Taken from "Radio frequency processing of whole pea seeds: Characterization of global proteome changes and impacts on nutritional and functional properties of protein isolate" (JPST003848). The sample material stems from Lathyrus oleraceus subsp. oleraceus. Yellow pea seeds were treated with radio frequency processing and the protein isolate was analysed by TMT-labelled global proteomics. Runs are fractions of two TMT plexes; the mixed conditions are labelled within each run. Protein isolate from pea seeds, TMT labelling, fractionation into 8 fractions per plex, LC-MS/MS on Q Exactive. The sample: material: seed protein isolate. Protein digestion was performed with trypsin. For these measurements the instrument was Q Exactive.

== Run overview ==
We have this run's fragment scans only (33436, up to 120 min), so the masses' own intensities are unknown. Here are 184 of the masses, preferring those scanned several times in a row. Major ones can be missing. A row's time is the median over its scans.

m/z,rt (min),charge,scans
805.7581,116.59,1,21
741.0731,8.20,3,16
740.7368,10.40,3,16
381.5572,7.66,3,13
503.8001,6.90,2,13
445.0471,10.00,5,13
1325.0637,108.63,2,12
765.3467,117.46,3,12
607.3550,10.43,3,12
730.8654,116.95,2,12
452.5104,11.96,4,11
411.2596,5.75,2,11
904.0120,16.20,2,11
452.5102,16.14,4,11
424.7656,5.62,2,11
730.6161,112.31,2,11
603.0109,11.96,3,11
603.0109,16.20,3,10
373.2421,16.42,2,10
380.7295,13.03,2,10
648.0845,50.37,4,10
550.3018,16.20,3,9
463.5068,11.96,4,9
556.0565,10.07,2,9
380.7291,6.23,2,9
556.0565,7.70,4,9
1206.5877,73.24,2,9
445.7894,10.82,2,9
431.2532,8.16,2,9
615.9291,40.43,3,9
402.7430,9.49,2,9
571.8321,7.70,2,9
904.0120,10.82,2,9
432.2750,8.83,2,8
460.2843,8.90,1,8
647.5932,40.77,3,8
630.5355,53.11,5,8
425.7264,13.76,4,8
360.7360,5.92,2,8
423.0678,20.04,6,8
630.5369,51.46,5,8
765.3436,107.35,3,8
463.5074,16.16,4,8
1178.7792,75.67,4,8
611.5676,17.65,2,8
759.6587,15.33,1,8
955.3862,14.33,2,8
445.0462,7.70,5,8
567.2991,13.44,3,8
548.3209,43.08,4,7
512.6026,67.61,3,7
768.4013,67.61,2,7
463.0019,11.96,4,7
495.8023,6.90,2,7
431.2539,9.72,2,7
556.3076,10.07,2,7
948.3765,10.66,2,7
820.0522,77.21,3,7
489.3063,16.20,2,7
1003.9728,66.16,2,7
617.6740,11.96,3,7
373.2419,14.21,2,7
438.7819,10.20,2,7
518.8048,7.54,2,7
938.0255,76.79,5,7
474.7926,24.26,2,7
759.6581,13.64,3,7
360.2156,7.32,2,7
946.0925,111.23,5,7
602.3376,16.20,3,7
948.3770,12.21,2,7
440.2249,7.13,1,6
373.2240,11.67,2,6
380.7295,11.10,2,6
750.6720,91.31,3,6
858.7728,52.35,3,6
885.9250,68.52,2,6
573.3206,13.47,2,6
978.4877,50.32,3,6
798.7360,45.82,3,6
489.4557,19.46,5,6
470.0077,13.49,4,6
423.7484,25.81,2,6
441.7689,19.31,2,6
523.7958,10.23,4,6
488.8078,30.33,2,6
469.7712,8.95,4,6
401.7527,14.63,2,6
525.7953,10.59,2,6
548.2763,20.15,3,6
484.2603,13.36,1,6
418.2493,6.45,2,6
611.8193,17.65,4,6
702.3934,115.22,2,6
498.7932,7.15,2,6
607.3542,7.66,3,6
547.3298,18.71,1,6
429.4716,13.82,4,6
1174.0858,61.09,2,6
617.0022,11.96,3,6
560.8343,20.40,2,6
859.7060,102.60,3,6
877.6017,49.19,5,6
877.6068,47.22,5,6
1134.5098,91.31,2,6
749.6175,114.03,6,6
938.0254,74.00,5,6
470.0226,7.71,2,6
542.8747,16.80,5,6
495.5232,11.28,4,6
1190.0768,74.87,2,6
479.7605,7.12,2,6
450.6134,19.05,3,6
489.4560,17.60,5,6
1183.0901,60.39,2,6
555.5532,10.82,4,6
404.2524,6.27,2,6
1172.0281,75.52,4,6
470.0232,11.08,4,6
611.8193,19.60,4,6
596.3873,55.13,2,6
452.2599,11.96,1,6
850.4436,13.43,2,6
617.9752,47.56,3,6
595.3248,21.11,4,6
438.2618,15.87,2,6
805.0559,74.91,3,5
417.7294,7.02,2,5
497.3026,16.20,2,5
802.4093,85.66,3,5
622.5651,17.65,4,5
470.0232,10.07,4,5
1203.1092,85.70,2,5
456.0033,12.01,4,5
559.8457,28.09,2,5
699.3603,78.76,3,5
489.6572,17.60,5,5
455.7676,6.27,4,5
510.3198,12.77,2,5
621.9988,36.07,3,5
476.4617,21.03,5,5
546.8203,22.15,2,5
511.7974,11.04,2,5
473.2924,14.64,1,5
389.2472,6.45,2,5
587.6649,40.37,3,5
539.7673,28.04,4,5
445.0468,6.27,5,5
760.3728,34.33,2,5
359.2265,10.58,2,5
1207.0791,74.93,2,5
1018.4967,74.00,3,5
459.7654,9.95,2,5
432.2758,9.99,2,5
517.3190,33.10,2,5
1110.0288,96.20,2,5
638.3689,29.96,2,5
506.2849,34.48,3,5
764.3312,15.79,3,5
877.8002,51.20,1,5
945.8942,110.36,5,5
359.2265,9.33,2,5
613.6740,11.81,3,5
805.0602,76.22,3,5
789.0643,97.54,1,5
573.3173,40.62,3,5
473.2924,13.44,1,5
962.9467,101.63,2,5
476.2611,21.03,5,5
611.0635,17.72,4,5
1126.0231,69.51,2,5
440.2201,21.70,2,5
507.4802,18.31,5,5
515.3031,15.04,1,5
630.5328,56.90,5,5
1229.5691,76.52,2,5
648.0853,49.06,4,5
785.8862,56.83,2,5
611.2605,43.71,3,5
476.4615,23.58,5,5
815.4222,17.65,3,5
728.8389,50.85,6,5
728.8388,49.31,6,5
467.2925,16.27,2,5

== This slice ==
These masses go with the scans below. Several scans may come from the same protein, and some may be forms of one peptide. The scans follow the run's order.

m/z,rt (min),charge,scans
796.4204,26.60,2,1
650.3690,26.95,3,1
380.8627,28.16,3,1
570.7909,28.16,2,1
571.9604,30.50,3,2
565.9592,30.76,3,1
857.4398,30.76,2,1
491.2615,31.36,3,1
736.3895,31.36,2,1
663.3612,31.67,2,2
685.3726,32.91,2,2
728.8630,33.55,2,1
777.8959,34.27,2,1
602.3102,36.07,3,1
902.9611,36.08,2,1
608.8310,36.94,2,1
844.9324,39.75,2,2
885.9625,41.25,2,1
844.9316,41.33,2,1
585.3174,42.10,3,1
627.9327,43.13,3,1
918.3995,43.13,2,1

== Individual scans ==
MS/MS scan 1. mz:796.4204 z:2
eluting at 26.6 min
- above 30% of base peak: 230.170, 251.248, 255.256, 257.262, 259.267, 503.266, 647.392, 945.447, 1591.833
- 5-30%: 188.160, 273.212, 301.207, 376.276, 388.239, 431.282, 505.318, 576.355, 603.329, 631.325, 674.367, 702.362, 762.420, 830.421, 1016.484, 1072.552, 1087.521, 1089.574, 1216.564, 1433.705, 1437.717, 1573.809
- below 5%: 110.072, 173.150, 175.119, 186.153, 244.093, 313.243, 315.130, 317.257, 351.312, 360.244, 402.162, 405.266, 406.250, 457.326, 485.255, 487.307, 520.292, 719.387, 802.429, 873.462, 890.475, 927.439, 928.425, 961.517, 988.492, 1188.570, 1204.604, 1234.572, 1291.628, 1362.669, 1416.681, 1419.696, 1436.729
Ion assignments: 230.17 cleaved tag, 273.21 a1, 301.21 b1, 315.13 int. DQA, 360.24 a2, 376.28 y1, 388.24 b2, 402.16 int. SDQA, 485.26 b3-18, 487.31 y2-18, 503.27 b3, 505.32 y2, 576.36 y3, 603.33 a4, 631.33 b4, 647.39 y4, 674.37 a5, 702.36 b5, 762.42 y5, 802.43 a6, 830.42 b6, 890.48 y6, 927.44 b7-18, 928.43 b7-17, 945.45 b7, 961.52 y7, 988.49 a8, 1016.48 b8, 1072.55 y8-17, 1087.52 b9, 1089.57 y8, 1188.57 a10, 1204.60 y9, 1216.56 b10, 1291.63 y10, 1591.83 parent
Assignment: (+229.16)-ASDQAQDAAEK(+229.16)
Conf.: near certain

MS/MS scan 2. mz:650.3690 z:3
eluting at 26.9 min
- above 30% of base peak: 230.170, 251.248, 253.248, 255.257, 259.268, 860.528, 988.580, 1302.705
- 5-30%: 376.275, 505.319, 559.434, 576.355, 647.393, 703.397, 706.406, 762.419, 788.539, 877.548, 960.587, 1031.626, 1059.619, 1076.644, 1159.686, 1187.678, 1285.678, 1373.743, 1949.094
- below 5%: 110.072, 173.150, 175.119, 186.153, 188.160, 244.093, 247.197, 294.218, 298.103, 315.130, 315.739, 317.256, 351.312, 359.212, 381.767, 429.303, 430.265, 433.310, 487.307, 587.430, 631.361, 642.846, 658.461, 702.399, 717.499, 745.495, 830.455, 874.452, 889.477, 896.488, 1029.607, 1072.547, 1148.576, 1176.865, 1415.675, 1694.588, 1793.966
Against scan 1, this peptide measures about 357.26 Da heavier. Recurring here: scan 1's y1, y2, y3, y4 and y5. Shifted by that mass: that scan's b1 to 658.46 (b2 here), b2 to 745.50 (b3 here), b3 to 860.53 (b4 here), b4 to 988.58 (b5 here), b5 to 1059.62 (b6 here).
Ion assignments: 230.17 cleaved tag, 244.09 int. DQ, 294.22 b1^2, 315.13 int. DQA, 376.28 y1, 487.31 y2-18, 505.32 y2, 559.43 a1, 576.36 y3, 587.43 b1, 642.85 b8-18^2, 647.39 y4, 658.46 b2, 717.50 a3, 745.50 b3, 762.42 y5, 860.53 b4, 960.59 a5, 988.58 b5, 1031.63 a6, 1059.62 b6, 1072.55 y8-17, 1159.69 a7, 1187.68 b7, 1285.68 b8-17, 1302.71 b8, 1373.74 b9, 1949.09 parent
Assignment: (+229.16)-K(+229.16)ASDQAQDAAEK(+229.16)
Conf.: near certain

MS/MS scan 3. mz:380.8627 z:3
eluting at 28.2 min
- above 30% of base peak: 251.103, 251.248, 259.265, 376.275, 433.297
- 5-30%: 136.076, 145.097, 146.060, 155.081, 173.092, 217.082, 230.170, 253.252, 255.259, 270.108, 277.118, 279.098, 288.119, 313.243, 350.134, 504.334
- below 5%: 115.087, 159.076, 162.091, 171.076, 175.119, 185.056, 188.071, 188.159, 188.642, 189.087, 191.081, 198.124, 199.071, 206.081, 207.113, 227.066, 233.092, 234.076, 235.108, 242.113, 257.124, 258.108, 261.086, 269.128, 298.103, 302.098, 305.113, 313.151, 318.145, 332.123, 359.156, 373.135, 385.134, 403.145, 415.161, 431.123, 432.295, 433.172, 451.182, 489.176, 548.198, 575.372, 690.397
Ion assignments: 136.08 imm(Y), 145.10 int. AT-28, 155.08 int. AT-18, 173.09 int. AT, 188.64 y1^2, 189.09 int. TD-28, 199.07 int. TD-18, 207.11 int. YA-28, 217.08 int. TD, 230.17 cleaved tag, 235.11 int. YA, 251.10 a2, 258.11 int. DAA, 261.09 b2-18, 270.11 int. ATD-18, 279.10 b2, 288.12 int. ATD, 332.12 b3-18, 350.13 b3, 359.16 int. ATDA, 376.28 y1, 433.17 b4-18, 433.30 y2, 451.18 b4, 504.33 y3, 548.20 b5-18, 575.37 y4, 690.40 y5
Assignment: DYATDAAGK(+229.16)
Conf.: near certain

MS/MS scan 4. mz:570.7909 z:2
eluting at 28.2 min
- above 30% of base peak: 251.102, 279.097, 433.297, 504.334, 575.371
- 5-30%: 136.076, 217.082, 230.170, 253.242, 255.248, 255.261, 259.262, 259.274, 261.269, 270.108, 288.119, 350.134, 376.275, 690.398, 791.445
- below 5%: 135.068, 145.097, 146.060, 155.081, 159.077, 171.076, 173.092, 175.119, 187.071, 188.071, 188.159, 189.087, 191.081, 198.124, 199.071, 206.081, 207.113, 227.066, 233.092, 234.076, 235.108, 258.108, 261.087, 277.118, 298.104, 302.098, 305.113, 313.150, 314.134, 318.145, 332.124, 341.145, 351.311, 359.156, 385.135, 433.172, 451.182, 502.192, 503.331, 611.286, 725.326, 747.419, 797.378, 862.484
The same neutral mass as scan 3, at another charge and at about the same time. Recurring here: that scan's b2, b3, b4, y1, y2, y3, y4 and y5.
Ion assignments: 136.08 imm(Y), 145.10 int. AT-28, 155.08 int. AT-18, 159.08 int. DA-28, 173.09 int. AT, 187.07 int. DA, 189.09 int. TD-28, 199.07 int. TD-18, 207.11 int. YA-28, 217.08 int. TD, 230.17 cleaved tag, 235.11 int. YA, 251.10 a2, 258.11 int. DAA, 261.09 b2-18, 270.11 int. ATD-18, 279.10 b2, 288.12 int. ATD, 332.12 b3-18, 350.13 b3, 359.16 int. ATDA, 376.28 y1, 433.17 b4-18, 433.30 y2, 451.18 b4, 504.33 y3, 575.37 y4, 690.40 y5, 791.45 y6, 862.48 y7
Assignment: DYATDAAGK(+229.16)
Conf.: near certain

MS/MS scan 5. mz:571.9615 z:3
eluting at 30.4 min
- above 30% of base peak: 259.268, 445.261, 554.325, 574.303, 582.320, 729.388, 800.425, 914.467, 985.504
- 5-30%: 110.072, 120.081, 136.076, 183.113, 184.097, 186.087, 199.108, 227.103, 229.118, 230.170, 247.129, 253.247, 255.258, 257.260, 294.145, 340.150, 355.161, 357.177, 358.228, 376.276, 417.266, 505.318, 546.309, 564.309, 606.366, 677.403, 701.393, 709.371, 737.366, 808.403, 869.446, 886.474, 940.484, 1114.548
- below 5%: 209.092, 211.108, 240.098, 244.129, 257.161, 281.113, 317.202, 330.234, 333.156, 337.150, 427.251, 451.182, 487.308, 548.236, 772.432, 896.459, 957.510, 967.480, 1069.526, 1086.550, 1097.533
Ion assignments: 136.08 imm(Y), 230.17 cleaved tag, 317.20 b1, 376.28 y1, 417.27 a2, 427.25 b2-18, 445.26 b2, 487.31 y2-18, 505.32 y2, 546.31 a3, 574.30 b3, 606.37 y3, 677.40 y4, 709.37 a4, 737.37 b4, 808.40 b5
Assignment: (+229.16)-SQEYANDATEK(+229.16)
Conf.: near certain

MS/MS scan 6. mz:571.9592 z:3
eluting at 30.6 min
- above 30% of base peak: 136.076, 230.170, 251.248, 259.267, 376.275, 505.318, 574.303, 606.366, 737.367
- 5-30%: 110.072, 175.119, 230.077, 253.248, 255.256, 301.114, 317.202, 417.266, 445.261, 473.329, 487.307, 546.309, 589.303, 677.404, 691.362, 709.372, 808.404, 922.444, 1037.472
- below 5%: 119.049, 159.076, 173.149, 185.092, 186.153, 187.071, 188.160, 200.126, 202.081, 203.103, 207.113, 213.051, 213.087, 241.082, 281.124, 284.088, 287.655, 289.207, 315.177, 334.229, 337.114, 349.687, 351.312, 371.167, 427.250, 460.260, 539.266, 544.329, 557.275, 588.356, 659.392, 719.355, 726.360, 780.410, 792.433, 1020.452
Same precursor as scan 5 and at about the same time. The peaks in common include scan 5's b2, b3, b4, b5, y1, y2, y3 and y4.
Ion assignments: 136.08 imm(Y), 159.08 int. DA-28, 187.07 int. DA, 202.08 int. ND-28, 230.08 int. ND, 230.17 cleaved tag, 289.21 a1, 301.11 int. AND, 317.20 b1, 376.28 y1, 417.27 a2, 427.25 b2-18, 445.26 b2, 487.31 y2-18, 505.32 y2, 546.31 a3, 557.28 b3-17, 574.30 b3, 588.36 y3-18, 606.37 y3, 659.39 y4-18, 677.40 y4, 709.37 a4, 719.36 b4-18, 737.37 b4, 780.41 a5, 792.43 y5, 808.40 b5, 922.44 b6, 1020.45 b7-17, 1037.47 b7
Assignment: (+229.16)-SQEYANDATEK(+229.16)
Conf.: very likely

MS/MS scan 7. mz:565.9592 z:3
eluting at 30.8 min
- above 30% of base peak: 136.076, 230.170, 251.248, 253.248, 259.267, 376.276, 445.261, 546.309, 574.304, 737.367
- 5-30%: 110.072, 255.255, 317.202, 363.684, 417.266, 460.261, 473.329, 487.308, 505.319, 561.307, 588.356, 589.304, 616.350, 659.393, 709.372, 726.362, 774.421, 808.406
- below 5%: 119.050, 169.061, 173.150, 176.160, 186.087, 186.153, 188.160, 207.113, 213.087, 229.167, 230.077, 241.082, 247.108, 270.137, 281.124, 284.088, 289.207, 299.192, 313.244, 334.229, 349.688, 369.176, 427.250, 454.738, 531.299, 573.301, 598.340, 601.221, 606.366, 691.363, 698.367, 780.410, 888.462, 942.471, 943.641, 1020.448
Ion assignments: no ion series assigned
Assignment: unknown

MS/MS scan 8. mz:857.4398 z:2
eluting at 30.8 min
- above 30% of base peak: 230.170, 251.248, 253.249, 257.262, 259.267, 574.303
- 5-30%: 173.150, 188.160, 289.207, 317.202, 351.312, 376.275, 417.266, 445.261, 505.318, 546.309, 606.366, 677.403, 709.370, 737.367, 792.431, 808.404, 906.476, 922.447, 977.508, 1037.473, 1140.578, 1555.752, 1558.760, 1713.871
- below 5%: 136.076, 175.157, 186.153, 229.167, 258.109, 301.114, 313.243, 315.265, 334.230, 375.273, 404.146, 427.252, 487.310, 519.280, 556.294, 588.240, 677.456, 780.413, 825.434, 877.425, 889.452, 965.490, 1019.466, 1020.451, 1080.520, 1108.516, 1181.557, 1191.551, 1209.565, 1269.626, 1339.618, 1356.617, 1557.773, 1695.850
The same neutral mass as scan 5, in a different charge state and at about the same time. The peaks in common include that scan's b2, b3, b4, b5, y1, y2, y3 and y4.
Ion assignments: 136.08 imm(Y), 230.17 cleaved tag, 289.21 a1, 301.11 int. AND, 317.20 b1, 376.28 y1, 417.27 a2, 427.25 b2-18, 445.26 b2, 487.31 y2-18, 505.32 y2, 546.31 a3, 556.29 b3-18, 574.30 b3, 606.37 y3, 677.40 y4, 709.37 a4, 737.37 b4, 780.41 a5, 792.43 y5, 808.40 b5, 889.45 y6-17, 906.48 y6, 922.45 b6, 977.51 y7, 1019.47 b7-18, 1020.45 b7-17, 1037.47 b7, 1080.52 a8, 1108.52 b8, 1140.58 y8, 1181.56 a9, 1191.55 b9-18, 1209.57 b9, 1269.63 y9, 1713.87 parent
Assignment: (+229.16)-SQEYANDATEK(+229.16)
Conf.: near certain

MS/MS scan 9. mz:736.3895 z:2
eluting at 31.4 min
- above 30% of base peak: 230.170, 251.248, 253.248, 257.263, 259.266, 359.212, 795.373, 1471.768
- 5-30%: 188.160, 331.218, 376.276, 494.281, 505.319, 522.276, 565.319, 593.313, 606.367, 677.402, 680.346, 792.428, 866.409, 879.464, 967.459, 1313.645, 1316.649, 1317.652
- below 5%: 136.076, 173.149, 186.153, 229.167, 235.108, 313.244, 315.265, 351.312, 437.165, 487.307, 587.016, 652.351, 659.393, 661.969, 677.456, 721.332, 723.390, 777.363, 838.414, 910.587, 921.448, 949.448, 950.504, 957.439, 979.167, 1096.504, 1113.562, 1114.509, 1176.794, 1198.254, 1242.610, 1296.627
Ion assignments: 136.08 imm(Y), 230.17 cleaved tag, 331.22 a1, 359.21 b1, 376.28 y1, 437.17 int. YASD, 487.31 y2-18, 494.28 a2, 505.32 y2, 522.28 b2, 565.32 a3, 593.31 b3, 606.37 y3, 652.35 a4, 659.39 y4-18, 677.40 y4, 680.35 b4, 777.36 b5-18, 792.43 y5, 795.37 b5, 838.41 a6, 866.41 b6, 879.46 y6, 949.45 b7-18, 950.50 y7, 967.46 b7, 1096.50 b8, 1113.56 y8, 1471.77 parent
Assignment: (+229.16)-EYASDATEK(+229.16)
Conf.: near certain

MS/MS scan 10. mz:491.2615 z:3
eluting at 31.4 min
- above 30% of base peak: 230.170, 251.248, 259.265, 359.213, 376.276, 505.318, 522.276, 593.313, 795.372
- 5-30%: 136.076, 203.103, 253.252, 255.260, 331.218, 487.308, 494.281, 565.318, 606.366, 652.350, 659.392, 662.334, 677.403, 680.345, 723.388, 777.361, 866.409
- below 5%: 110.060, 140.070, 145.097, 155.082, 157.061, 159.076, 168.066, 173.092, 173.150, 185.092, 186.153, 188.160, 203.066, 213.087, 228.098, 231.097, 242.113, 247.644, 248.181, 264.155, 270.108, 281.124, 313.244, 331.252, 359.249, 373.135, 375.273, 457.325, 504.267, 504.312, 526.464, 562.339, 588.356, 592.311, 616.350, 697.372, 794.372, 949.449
Same neutral mass as scan 9, at another charge and at about the same time. Recurring here: scan 9's b3, b4, b5, b6, y1, y2, y3 and y4.
Ion assignments: 136.08 imm(Y), 145.10 int. AT-28, 155.08 int. AT-18, 159.08 int. AS, 173.09 int. AT, 203.07 int. SD, 203.10 int. TE-28, 213.09 int. TE-18, 230.17 cleaved tag, 231.10 int. TE, 331.22 a1, 359.21 b1, 359.25 y1-17, 376.28 y1, 487.31 y2-18, 494.28 a2, 504.27 b2-18, 505.32 y2, 522.28 b2, 565.32 a3, 588.36 y3-18, 593.31 b3, 606.37 y3, 652.35 a4, 659.39 y4-18, 662.33 b4-18, 677.40 y4, 680.35 b4, 777.36 b5-18, 795.37 b5, 866.41 b6, 949.45 b7-18
Assignment: (+229.16)-EYASDATEK(+229.16)
Conf.: near certain

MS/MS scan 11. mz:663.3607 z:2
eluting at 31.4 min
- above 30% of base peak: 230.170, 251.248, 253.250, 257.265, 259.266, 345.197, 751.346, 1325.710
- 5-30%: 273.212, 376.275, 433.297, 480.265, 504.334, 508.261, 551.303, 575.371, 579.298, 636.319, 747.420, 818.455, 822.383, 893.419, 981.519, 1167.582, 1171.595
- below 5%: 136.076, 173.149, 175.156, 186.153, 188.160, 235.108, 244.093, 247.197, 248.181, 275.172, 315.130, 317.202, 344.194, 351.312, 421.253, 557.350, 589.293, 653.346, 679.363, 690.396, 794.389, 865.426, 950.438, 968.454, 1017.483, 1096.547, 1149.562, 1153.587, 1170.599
Ion assignments: 136.08 imm(Y), 230.17 cleaved tag, 244.09 int. AGD, 315.13 int. AGDA, 317.20 a1, 345.20 b1, 376.28 y1, 433.30 y2, 480.27 a2, 504.33 y3, 508.26 b2, 551.30 a3, 575.37 y4, 579.30 b3, 636.32 b4, 690.40 y5, 747.42 y6, 751.35 b5, 794.39 a6, 818.46 y7, 822.38 b6, 865.43 a7, 893.42 b7, 950.44 b8, 981.52 y8, 1325.71 parent
Assignment: (+229.16)-DYAGDAAGK(+229.16)
Conf.: near certain

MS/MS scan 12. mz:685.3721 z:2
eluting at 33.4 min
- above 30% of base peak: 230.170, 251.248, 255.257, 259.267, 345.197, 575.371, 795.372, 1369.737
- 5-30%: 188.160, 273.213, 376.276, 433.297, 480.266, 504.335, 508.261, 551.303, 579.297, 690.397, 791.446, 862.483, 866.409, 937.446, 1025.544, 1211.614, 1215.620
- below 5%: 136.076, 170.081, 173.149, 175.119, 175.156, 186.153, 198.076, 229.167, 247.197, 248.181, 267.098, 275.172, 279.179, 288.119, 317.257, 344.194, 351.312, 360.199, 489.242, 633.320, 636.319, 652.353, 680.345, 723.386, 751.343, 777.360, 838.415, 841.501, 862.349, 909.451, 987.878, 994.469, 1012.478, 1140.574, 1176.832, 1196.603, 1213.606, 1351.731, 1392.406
Relative to scan 4, this peptide measures about 229.16 Da heavier. Shared peaks include scan 4's y1, y2, y3, y4, y5, y6 and y7. Moved by the same mass: that scan's b2 to 508.26, b3 to 579.30, b4 to 680.35.
Ion assignments: 136.08 imm(Y), 230.17 cleaved tag, 288.12 int. ATD, 345.20 b1, 376.28 y1, 433.30 y2, 480.27 a2, 504.34 y3, 508.26 b2, 551.30 a3, 575.37 y4, 579.30 b3, 652.35 a4, 680.35 b4, 690.40 y5, 777.36 b5-18, 791.45 y6, 795.37 b5, 838.42 a6, 862.48 y7, 866.41 b6, 909.45 a7, 937.45 b7, 994.47 b8, 1025.54 y8, 1369.74 parent
Assignment: (+229.16)-DYATDAAGK(+229.16)
Conf.: near certain

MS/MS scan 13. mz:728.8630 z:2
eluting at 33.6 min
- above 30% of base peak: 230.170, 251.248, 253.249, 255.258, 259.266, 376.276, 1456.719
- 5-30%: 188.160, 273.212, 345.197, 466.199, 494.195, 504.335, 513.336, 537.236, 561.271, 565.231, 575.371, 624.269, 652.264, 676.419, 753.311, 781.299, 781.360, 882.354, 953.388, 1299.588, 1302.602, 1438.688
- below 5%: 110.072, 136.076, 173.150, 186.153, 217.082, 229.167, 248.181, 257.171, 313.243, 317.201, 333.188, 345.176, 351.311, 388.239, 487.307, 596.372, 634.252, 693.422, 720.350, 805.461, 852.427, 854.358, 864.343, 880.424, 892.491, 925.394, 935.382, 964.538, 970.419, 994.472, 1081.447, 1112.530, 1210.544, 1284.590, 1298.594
Ion assignments: 230.17 cleaved tag, 317.20 a1, 345.20 b1, 376.28 y1, 466.20 a2, 487.31 y2-17, 494.20 b2, 504.34 y2, 537.24 a3, 565.23 b3, 575.37 y3, 624.27 a4, 634.25 b4-18, 652.26 b4, 676.42 y4, 720.35 parent-17^2, 753.31 a5, 781.30 b5, 805.46 y5, 854.36 a6, 864.34 b6-18, 882.35 b6, 892.49 y6, 925.39 a7, 935.38 b7-18, 953.39 b7, 1081.45 b8, 1112.53 y8, 1456.72 parent
Assignment: [+229.1629]-DC[+45.9877]ASETAQK[+229.1629]
Conf.: very likely
Further peaks fit a co-eluting peptide: (+229.16)-DTDYGVGGGTTGDPM(+15.99)HK(+229.16), charge 3, m/z 728.02; its peaks: 513.34 y2, 561.27 b3, 781.36 b5, 880.42 b6, 994.47 b8

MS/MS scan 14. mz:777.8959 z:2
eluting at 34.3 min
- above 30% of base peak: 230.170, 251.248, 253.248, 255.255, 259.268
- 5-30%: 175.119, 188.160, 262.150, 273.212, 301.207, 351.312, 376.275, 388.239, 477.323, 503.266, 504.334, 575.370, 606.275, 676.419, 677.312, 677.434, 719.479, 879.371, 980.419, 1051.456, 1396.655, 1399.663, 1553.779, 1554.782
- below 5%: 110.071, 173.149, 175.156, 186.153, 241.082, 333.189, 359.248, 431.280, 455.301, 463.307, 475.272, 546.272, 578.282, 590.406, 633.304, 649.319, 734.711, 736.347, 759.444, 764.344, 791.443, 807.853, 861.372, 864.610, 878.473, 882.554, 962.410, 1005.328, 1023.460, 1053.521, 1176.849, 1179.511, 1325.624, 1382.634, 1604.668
Ion assignments: 230.17 cleaved tag, 273.21 a1, 301.21 b1, 359.25 y1-17, 376.28 y1, 388.24 b2, 475.27 a3, 503.27 b3, 504.33 y2, 575.37 y3, 578.28 a4, 606.28 b4, 649.32 a5, 676.42 y4, 677.31 b5, 736.35 a6, 764.34 b6, 791.44 y5, 878.47 y6, 879.37 b7, 962.41 b8-18, 980.42 b8, 1023.46 a9, 1051.46 b9, 1179.51 b10, 1554.78 parent
Assignment: [+229.1629]-ASDCASDTAQK[+229.1629]
Conf.: very likely

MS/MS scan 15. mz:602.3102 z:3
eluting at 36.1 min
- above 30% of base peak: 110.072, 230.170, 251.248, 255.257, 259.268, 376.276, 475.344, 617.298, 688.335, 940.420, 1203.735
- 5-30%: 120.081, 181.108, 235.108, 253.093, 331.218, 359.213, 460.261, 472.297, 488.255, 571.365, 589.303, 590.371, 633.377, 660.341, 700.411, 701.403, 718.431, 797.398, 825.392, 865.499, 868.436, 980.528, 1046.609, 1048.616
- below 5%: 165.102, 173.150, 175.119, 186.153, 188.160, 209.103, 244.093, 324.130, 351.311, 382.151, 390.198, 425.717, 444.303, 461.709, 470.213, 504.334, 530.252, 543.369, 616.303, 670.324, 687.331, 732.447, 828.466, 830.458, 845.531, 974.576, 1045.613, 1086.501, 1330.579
Ion assignments: 110.07 imm(H), 120.08 imm(F), 181.11 int. AH-28, 209.10 int. AH, 230.17 cleaved tag, 244.09 int. QD, 253.09 int. HD, 324.13 int. AHD, 331.22 a1, 359.21 b1, 376.28 y1, 460.26 a2, 461.71 b6-18^2, 475.34 y2, 488.26 b2, 589.30 a3, 590.37 y3, 617.30 b3, 660.34 a4, 670.32 b4-18, 688.34 b4, 701.40 y4-17, 718.43 y4, 797.40 a5, 825.39 b5, 865.50 y5, 940.42 b6, 980.53 y6, 1330.58 b9
Assignment: (+229.16)-EEEAHDFQDVK(+229.16)
Conf.: near certain

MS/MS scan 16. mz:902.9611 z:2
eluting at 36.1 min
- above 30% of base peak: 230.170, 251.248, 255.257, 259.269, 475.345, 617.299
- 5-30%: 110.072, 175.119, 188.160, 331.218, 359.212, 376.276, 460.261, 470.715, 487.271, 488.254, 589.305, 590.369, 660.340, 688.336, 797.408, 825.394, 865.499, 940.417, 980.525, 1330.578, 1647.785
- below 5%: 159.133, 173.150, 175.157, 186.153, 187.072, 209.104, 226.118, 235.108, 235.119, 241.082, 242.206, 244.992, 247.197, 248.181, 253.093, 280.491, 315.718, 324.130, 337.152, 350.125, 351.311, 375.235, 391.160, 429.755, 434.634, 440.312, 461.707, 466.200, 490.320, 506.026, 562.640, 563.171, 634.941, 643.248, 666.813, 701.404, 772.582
The same neutral mass as scan 15, at another charge and at about the same time. The peaks in common include that scan's b5, b6, b9, y1, y2, y3, y5 and y6.
Ion assignments: 110.07 imm(H), 230.17 cleaved tag, 324.13 int. AHD, 331.22 a1, 359.21 b1, 376.28 y1, 391.16 int. DFQ, 460.26 a2, 461.71 b6-18^2, 470.72 b6^2, 475.35 y2, 488.25 b2, 589.31 a3, 590.37 y3, 617.30 b3, 660.34 a4, 688.34 b4, 701.40 y4-17, 825.39 b5, 865.50 y5, 940.42 b6, 980.53 y6, 1330.58 b9
Assignment: (+229.16)-EEEAHDFQDVK(+229.16)
Conf.: near certain

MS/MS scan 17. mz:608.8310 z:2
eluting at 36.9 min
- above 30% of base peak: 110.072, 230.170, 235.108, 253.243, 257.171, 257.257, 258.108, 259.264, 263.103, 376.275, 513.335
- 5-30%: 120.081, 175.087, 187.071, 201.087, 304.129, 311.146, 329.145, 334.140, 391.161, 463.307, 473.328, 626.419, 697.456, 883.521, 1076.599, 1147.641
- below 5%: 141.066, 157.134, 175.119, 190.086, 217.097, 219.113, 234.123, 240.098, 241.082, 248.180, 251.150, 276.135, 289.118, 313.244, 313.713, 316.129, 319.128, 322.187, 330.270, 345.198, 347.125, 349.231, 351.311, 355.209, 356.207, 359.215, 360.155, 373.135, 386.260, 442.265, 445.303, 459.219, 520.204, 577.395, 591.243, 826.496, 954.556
Ion assignments: 110.07 imm(H), 120.08 imm(F), 187.07 int. GE, 201.09 int. EA, 219.11 int. FA, 230.17 cleaved tag, 235.11 a2, 240.10 int. AGE-18, 251.15 int. LH, 258.11 int. AGE, 263.10 b2, 276.14 int. FAG, 316.13 b3-18, 322.19 int. ALH, 329.15 int. AGEA, 334.14 b3, 349.23 y4^2, 376.28 y1, 391.16 b4, 442.27 y6^2, 513.34 y2, 520.20 b5, 591.24 b6, 626.42 y3, 697.46 y4, 826.50 y5, 883.52 y6, 954.56 y7
Assignment: DFAGEALHK(+229.16)
Conf.: near certain

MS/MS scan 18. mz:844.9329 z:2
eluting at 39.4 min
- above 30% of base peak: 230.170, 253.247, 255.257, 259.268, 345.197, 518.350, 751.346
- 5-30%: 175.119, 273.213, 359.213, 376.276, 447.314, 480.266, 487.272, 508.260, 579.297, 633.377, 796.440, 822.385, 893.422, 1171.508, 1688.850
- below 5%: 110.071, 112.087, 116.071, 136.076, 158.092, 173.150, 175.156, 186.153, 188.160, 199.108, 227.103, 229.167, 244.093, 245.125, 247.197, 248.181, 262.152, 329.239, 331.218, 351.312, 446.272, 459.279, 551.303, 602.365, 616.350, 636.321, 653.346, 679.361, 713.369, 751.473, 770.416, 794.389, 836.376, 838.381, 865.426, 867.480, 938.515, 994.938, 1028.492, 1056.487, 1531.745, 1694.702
Ion assignments: 136.08 imm(Y), 230.17 cleaved tag, 244.09 int. AGD, 345.20 b1, 376.28 y1, 447.31 y2, 480.27 a2, 508.26 b2, 518.35 y3, 551.30 a3, 579.30 b3, 616.35 y4-17, 633.38 y4, 636.32 b4, 751.35 b5, 794.39 a6, 796.44 y5, 822.39 b6, 865.43 a7, 867.48 y6, 893.42 b7, 938.52 y7, 1028.49 a8, 1056.49 b8, 1171.51 b9, 1688.85 parent
Assignment: (+229.16)-DYAGDAAYN(+0.98)AAK(+229.16)
Conf.: near certain

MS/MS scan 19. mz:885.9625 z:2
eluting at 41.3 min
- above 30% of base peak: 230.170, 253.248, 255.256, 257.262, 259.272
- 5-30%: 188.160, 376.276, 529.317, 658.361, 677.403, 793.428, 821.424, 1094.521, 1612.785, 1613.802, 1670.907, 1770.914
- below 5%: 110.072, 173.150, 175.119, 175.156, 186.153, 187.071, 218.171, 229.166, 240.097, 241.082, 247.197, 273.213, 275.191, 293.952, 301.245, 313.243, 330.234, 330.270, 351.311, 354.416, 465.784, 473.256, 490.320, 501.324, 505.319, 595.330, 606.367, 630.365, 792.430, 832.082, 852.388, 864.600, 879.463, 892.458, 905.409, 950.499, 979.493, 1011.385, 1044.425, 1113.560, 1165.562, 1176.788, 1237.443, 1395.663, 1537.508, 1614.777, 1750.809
Compared with scan 9, this peptide measures about 299.15 Da heavier. Shared peaks include that scan's y1, y2, y3, y4, y5, y6, y7 and y8. Shifted by that mass: scan 9's b1 to 658.36 (b3 here), b2 to 821.42 (b4 here), b3 to 892.46 (b5 here), b4 to 979.49 (b6 here), b5 to 1094.52 (b7 here).
Ion assignments: 230.17 cleaved tag, 273.21 a1, 376.28 y1, 501.32 a2, 505.32 y2, 529.32 b2, 606.37 y3, 630.37 a3, 658.36 b3, 677.40 y4, 792.43 y5, 793.43 a4, 821.42 b4, 879.46 y6, 892.46 b5, 950.50 y7, 979.49 b6, 1094.52 b7, 1113.56 y8, 1165.56 b8, 1770.91 parent
Assignment: (+229.16)-AK(+100.02)EYASDATEK(+229.16)
Conf.: very likely

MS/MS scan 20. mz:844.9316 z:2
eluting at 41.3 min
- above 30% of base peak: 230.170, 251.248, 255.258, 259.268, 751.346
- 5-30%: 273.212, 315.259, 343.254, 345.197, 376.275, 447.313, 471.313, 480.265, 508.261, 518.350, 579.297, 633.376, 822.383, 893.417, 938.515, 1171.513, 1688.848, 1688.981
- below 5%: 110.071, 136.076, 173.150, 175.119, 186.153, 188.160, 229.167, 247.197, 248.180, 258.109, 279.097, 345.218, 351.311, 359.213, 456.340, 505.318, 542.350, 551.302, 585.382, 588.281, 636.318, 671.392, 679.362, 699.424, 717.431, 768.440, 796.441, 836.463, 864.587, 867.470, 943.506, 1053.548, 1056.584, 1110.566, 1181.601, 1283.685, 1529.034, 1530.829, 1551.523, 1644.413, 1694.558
Same precursor as scan 18, but 2 min later. The peaks in common include scan 18's b9, y1, y2, y3, y4, y5, y6 and y7.
Ion assignments: 136.08 imm(Y), 230.17 cleaved tag, 258.11 int. DAA, 345.20 b1, 376.28 y1, 447.31 y2, 480.27 a2, 508.26 b2, 518.35 y3, 551.30 a3, 579.30 b3, 633.38 y4, 636.32 b4, 751.35 b5, 796.44 y5, 822.38 b6, 867.47 y6, 893.42 b7, 938.52 y7, 1053.55 y8, 1110.57 y9, 1171.51 b9, 1181.60 y10, 1688.85 parent
Assignment: (+229.16)-DYAGDAAYN(+0.98)AAK(+229.16)
Conf.: near certain

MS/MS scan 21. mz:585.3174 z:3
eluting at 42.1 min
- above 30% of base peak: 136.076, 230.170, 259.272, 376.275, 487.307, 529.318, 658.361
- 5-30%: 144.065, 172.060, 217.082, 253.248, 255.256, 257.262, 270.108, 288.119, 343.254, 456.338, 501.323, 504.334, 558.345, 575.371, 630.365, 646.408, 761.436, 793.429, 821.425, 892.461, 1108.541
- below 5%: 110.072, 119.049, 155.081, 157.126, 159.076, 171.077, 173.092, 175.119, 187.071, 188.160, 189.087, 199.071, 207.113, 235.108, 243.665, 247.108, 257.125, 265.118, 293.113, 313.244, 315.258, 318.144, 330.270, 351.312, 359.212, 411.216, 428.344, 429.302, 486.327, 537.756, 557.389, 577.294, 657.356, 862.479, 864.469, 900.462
Ion assignments: 136.08 imm(Y), 155.08 int. AT-18, 159.08 int. DA-28, 173.09 int. AT, 187.07 int. DA, 189.09 int. TD-28, 199.07 int. TD-18, 207.11 int. YA-28, 217.08 int. TD, 230.17 cleaved tag, 235.11 int. YA, 265.12 int. EY-28, 270.11 int. ATD-18, 288.12 int. ATD, 293.11 int. EY, 376.28 y1, 411.22 b4^2, 486.33 y2-18, 487.31 y2-17, 501.32 a2, 504.33 y2, 529.32 b2, 558.35 y3-17, 575.37 y3, 630.37 a3, 646.41 y4, 658.36 b3, 761.44 y5, 793.43 a4, 821.43 b4, 862.48 y6, 864.47 a5, 892.46 b5, 1108.54 b7
Assignment: (+229.16)-AK(+100.02)EYATDAAQK(+229.16)
Conf.: very likely

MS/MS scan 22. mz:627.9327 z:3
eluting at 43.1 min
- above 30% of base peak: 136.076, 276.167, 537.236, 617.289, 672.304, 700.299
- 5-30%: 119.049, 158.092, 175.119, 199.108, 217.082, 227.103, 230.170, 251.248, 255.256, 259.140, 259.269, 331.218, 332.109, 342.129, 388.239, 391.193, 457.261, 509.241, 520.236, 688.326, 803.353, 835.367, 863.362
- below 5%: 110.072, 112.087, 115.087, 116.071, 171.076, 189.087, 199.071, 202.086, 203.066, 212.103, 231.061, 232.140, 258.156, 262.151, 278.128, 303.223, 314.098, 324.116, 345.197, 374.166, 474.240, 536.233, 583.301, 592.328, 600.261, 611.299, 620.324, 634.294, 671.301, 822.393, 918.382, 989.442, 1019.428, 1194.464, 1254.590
Ion assignments: 112.09 imm(R-17), 136.08 imm(Y), 158.09 y1-17, 175.12 y1, 189.09 int. TD-28, 199.07 int. TD-18, 199.11 int. PE-28, 203.07 int. DD-28, 217.08 int. TD, 227.10 int. PE, 230.17 cleaved tag, 231.06 int. DD, 258.16 y2-18, 259.14 y2-17, 276.17 y2, 303.22 a1, 314.10 int. TDD-18, 324.12 int. PED-18, 331.22 b1, 332.11 int. TDD, 342.13 int. PED, 374.17 y3-17, 388.24 b2, 391.19 y3, 509.24 a3, 520.24 y4, 537.24 b3, 600.26 y5-17, 617.29 y5, 671.30 y6-17, 672.30 a4, 688.33 y6, 700.30 b4, 803.35 y7, 835.37 a5, 863.36 b5, 918.38 y8, 1019.43 y9, 1194.46 b8
Assignment: [+229.1629]-TGC[+45.9877]YYTDDAPEDTR
Conf.: very likely

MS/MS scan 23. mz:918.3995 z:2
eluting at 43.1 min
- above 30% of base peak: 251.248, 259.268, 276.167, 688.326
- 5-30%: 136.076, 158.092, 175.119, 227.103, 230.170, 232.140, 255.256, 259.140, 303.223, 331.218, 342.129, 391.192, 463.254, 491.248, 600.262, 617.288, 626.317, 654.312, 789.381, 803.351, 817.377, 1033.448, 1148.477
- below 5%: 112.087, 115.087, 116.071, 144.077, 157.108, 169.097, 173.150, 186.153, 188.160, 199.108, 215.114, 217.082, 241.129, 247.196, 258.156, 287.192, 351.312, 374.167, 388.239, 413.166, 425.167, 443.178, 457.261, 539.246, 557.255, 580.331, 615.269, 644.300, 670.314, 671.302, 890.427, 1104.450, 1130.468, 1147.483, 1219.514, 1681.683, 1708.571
Against scan 22, this peptide measures about 45.99 Da lighter. The peaks in common include scan 22's b1, b2, y1, y2, y3, y5, y6 and y7. Shifted by that mass: scan 22's b3 to 491.25, b4 to 654.31, b5 to 817.38, b8 to 1148.48.
Ion assignments: 112.09 imm(R-17), 136.08 imm(Y), 157.11 y1-18, 158.09 y1-17, 169.10 int. AP, 175.12 y1, 199.11 int. PE-28, 217.08 int. TD, 227.10 int. PE, 230.17 cleaved tag, 258.16 y2-18, 259.14 y2-17, 276.17 y2, 303.22 a1, 331.22 b1, 342.13 int. PED, 374.17 y3-17, 388.24 b2, 391.19 y3, 413.17 int. DAPE, 443.18 int. PEDT, 463.25 a3, 491.25 b3, 600.26 y5-17, 617.29 y5, 626.32 a4, 654.31 b4, 670.31 y6-18, 671.30 y6-17, 688.33 y6, 789.38 a5, 803.35 y7, 817.38 b5, 1033.45 b7, 1130.47 b8-18, 1148.48 b8, 1219.51 b9
Assignment: [+229.1629]-TGCYYTDDAPEDTR
Conf.: very likely

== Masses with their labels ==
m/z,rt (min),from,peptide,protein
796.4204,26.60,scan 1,(+229.16)-ASDQAQDAAEK(+229.16),Uncharacterized protein (A0A9D5AKI1)
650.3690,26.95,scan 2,(+229.16)-K(+229.16)ASDQAQDAAEK(+229.16),Uncharacterized protein (A0A9D5AKI1)
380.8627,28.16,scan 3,DYATDAAGK(+229.16),Uncharacterized protein (A0A9D5AKI1)
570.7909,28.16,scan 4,DYATDAAGK(+229.16),Uncharacterized protein (A0A9D5AKI1)
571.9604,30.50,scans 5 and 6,(+229.16)-SQEYANDATEK(+229.16),Uncharacterized protein (A0A9D5AKI1)
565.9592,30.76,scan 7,no label,-
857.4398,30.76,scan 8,(+229.16)-SQEYANDATEK(+229.16),Uncharacterized protein (A0A9D5AKI1)
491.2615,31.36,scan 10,(+229.16)-EYASDATEK(+229.16),Uncharacterized protein (A0A9D5AKI1)
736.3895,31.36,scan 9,(+229.16)-EYASDATEK(+229.16),Uncharacterized protein (A0A9D5AKI1)
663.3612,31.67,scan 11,(+229.16)-DYAGDAAGK(+229.16),Uncharacterized protein (A0A9D5AKI1)
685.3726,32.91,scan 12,(+229.16)-DYATDAAGK(+229.16),Uncharacterized protein (A0A9D5AKI1)
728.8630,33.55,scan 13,[+229.1629]-DC[+45.9877]ASETAQK[+229.1629],Uncharacterized protein (A0A9D5AKI1)
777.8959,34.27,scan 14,[+229.1629]-ASDCASDTAQK[+229.1629],Uncharacterized protein (A0A9D5AKI1)
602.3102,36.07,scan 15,(+229.16)-EEEAHDFQDVK(+229.16),Uncharacterized protein (A0A9D5AKI1)
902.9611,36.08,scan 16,(+229.16)-EEEAHDFQDVK(+229.16),Uncharacterized protein (A0A9D5AKI1)
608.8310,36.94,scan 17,DFAGEALHK(+229.16),Uncharacterized protein (A0A9D5AKI1)
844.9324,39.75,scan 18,(+229.16)-DYAGDAAYN(+0.98)AAK(+229.16),Uncharacterized protein (A0A9D5AKI1)
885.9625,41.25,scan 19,(+229.16)-AK(+100.02)EYASDATEK(+229.16),Uncharacterized protein (A0A9D5AKI1)
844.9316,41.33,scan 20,(+229.16)-DYAGDAAYN(+0.98)AAK(+229.16),Uncharacterized protein (A0A9D5AKI1)
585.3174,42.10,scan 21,(+229.16)-AK(+100.02)EYATDAAQK(+229.16),Uncharacterized protein (A0A9D5AKI1)
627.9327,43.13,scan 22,[+229.1629]-TGC[+45.9877]YYTDDAPEDTR,Uncharacterized protein (A0A9D5AKI1)
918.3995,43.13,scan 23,[+229.1629]-TGCYYTDDAPEDTR,Uncharacterized protein (A0A9D5AKI1)

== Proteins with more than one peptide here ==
- Scans 1, 2, 3, 4, 5, 6, 8, 9, 10, 11, 12, 13, 14, 15, 16, 17, 18, 19, 20, 21, 22 and 23: 14 peptides of Uncharacterized protein (KIW84_040763, A0A9D5AKI1). These scans cover residues 33-43, 91-101, 104-112, 119-130, 144-152, 164-197, 213-223, 233-252 and 262-273 of its 460 residues.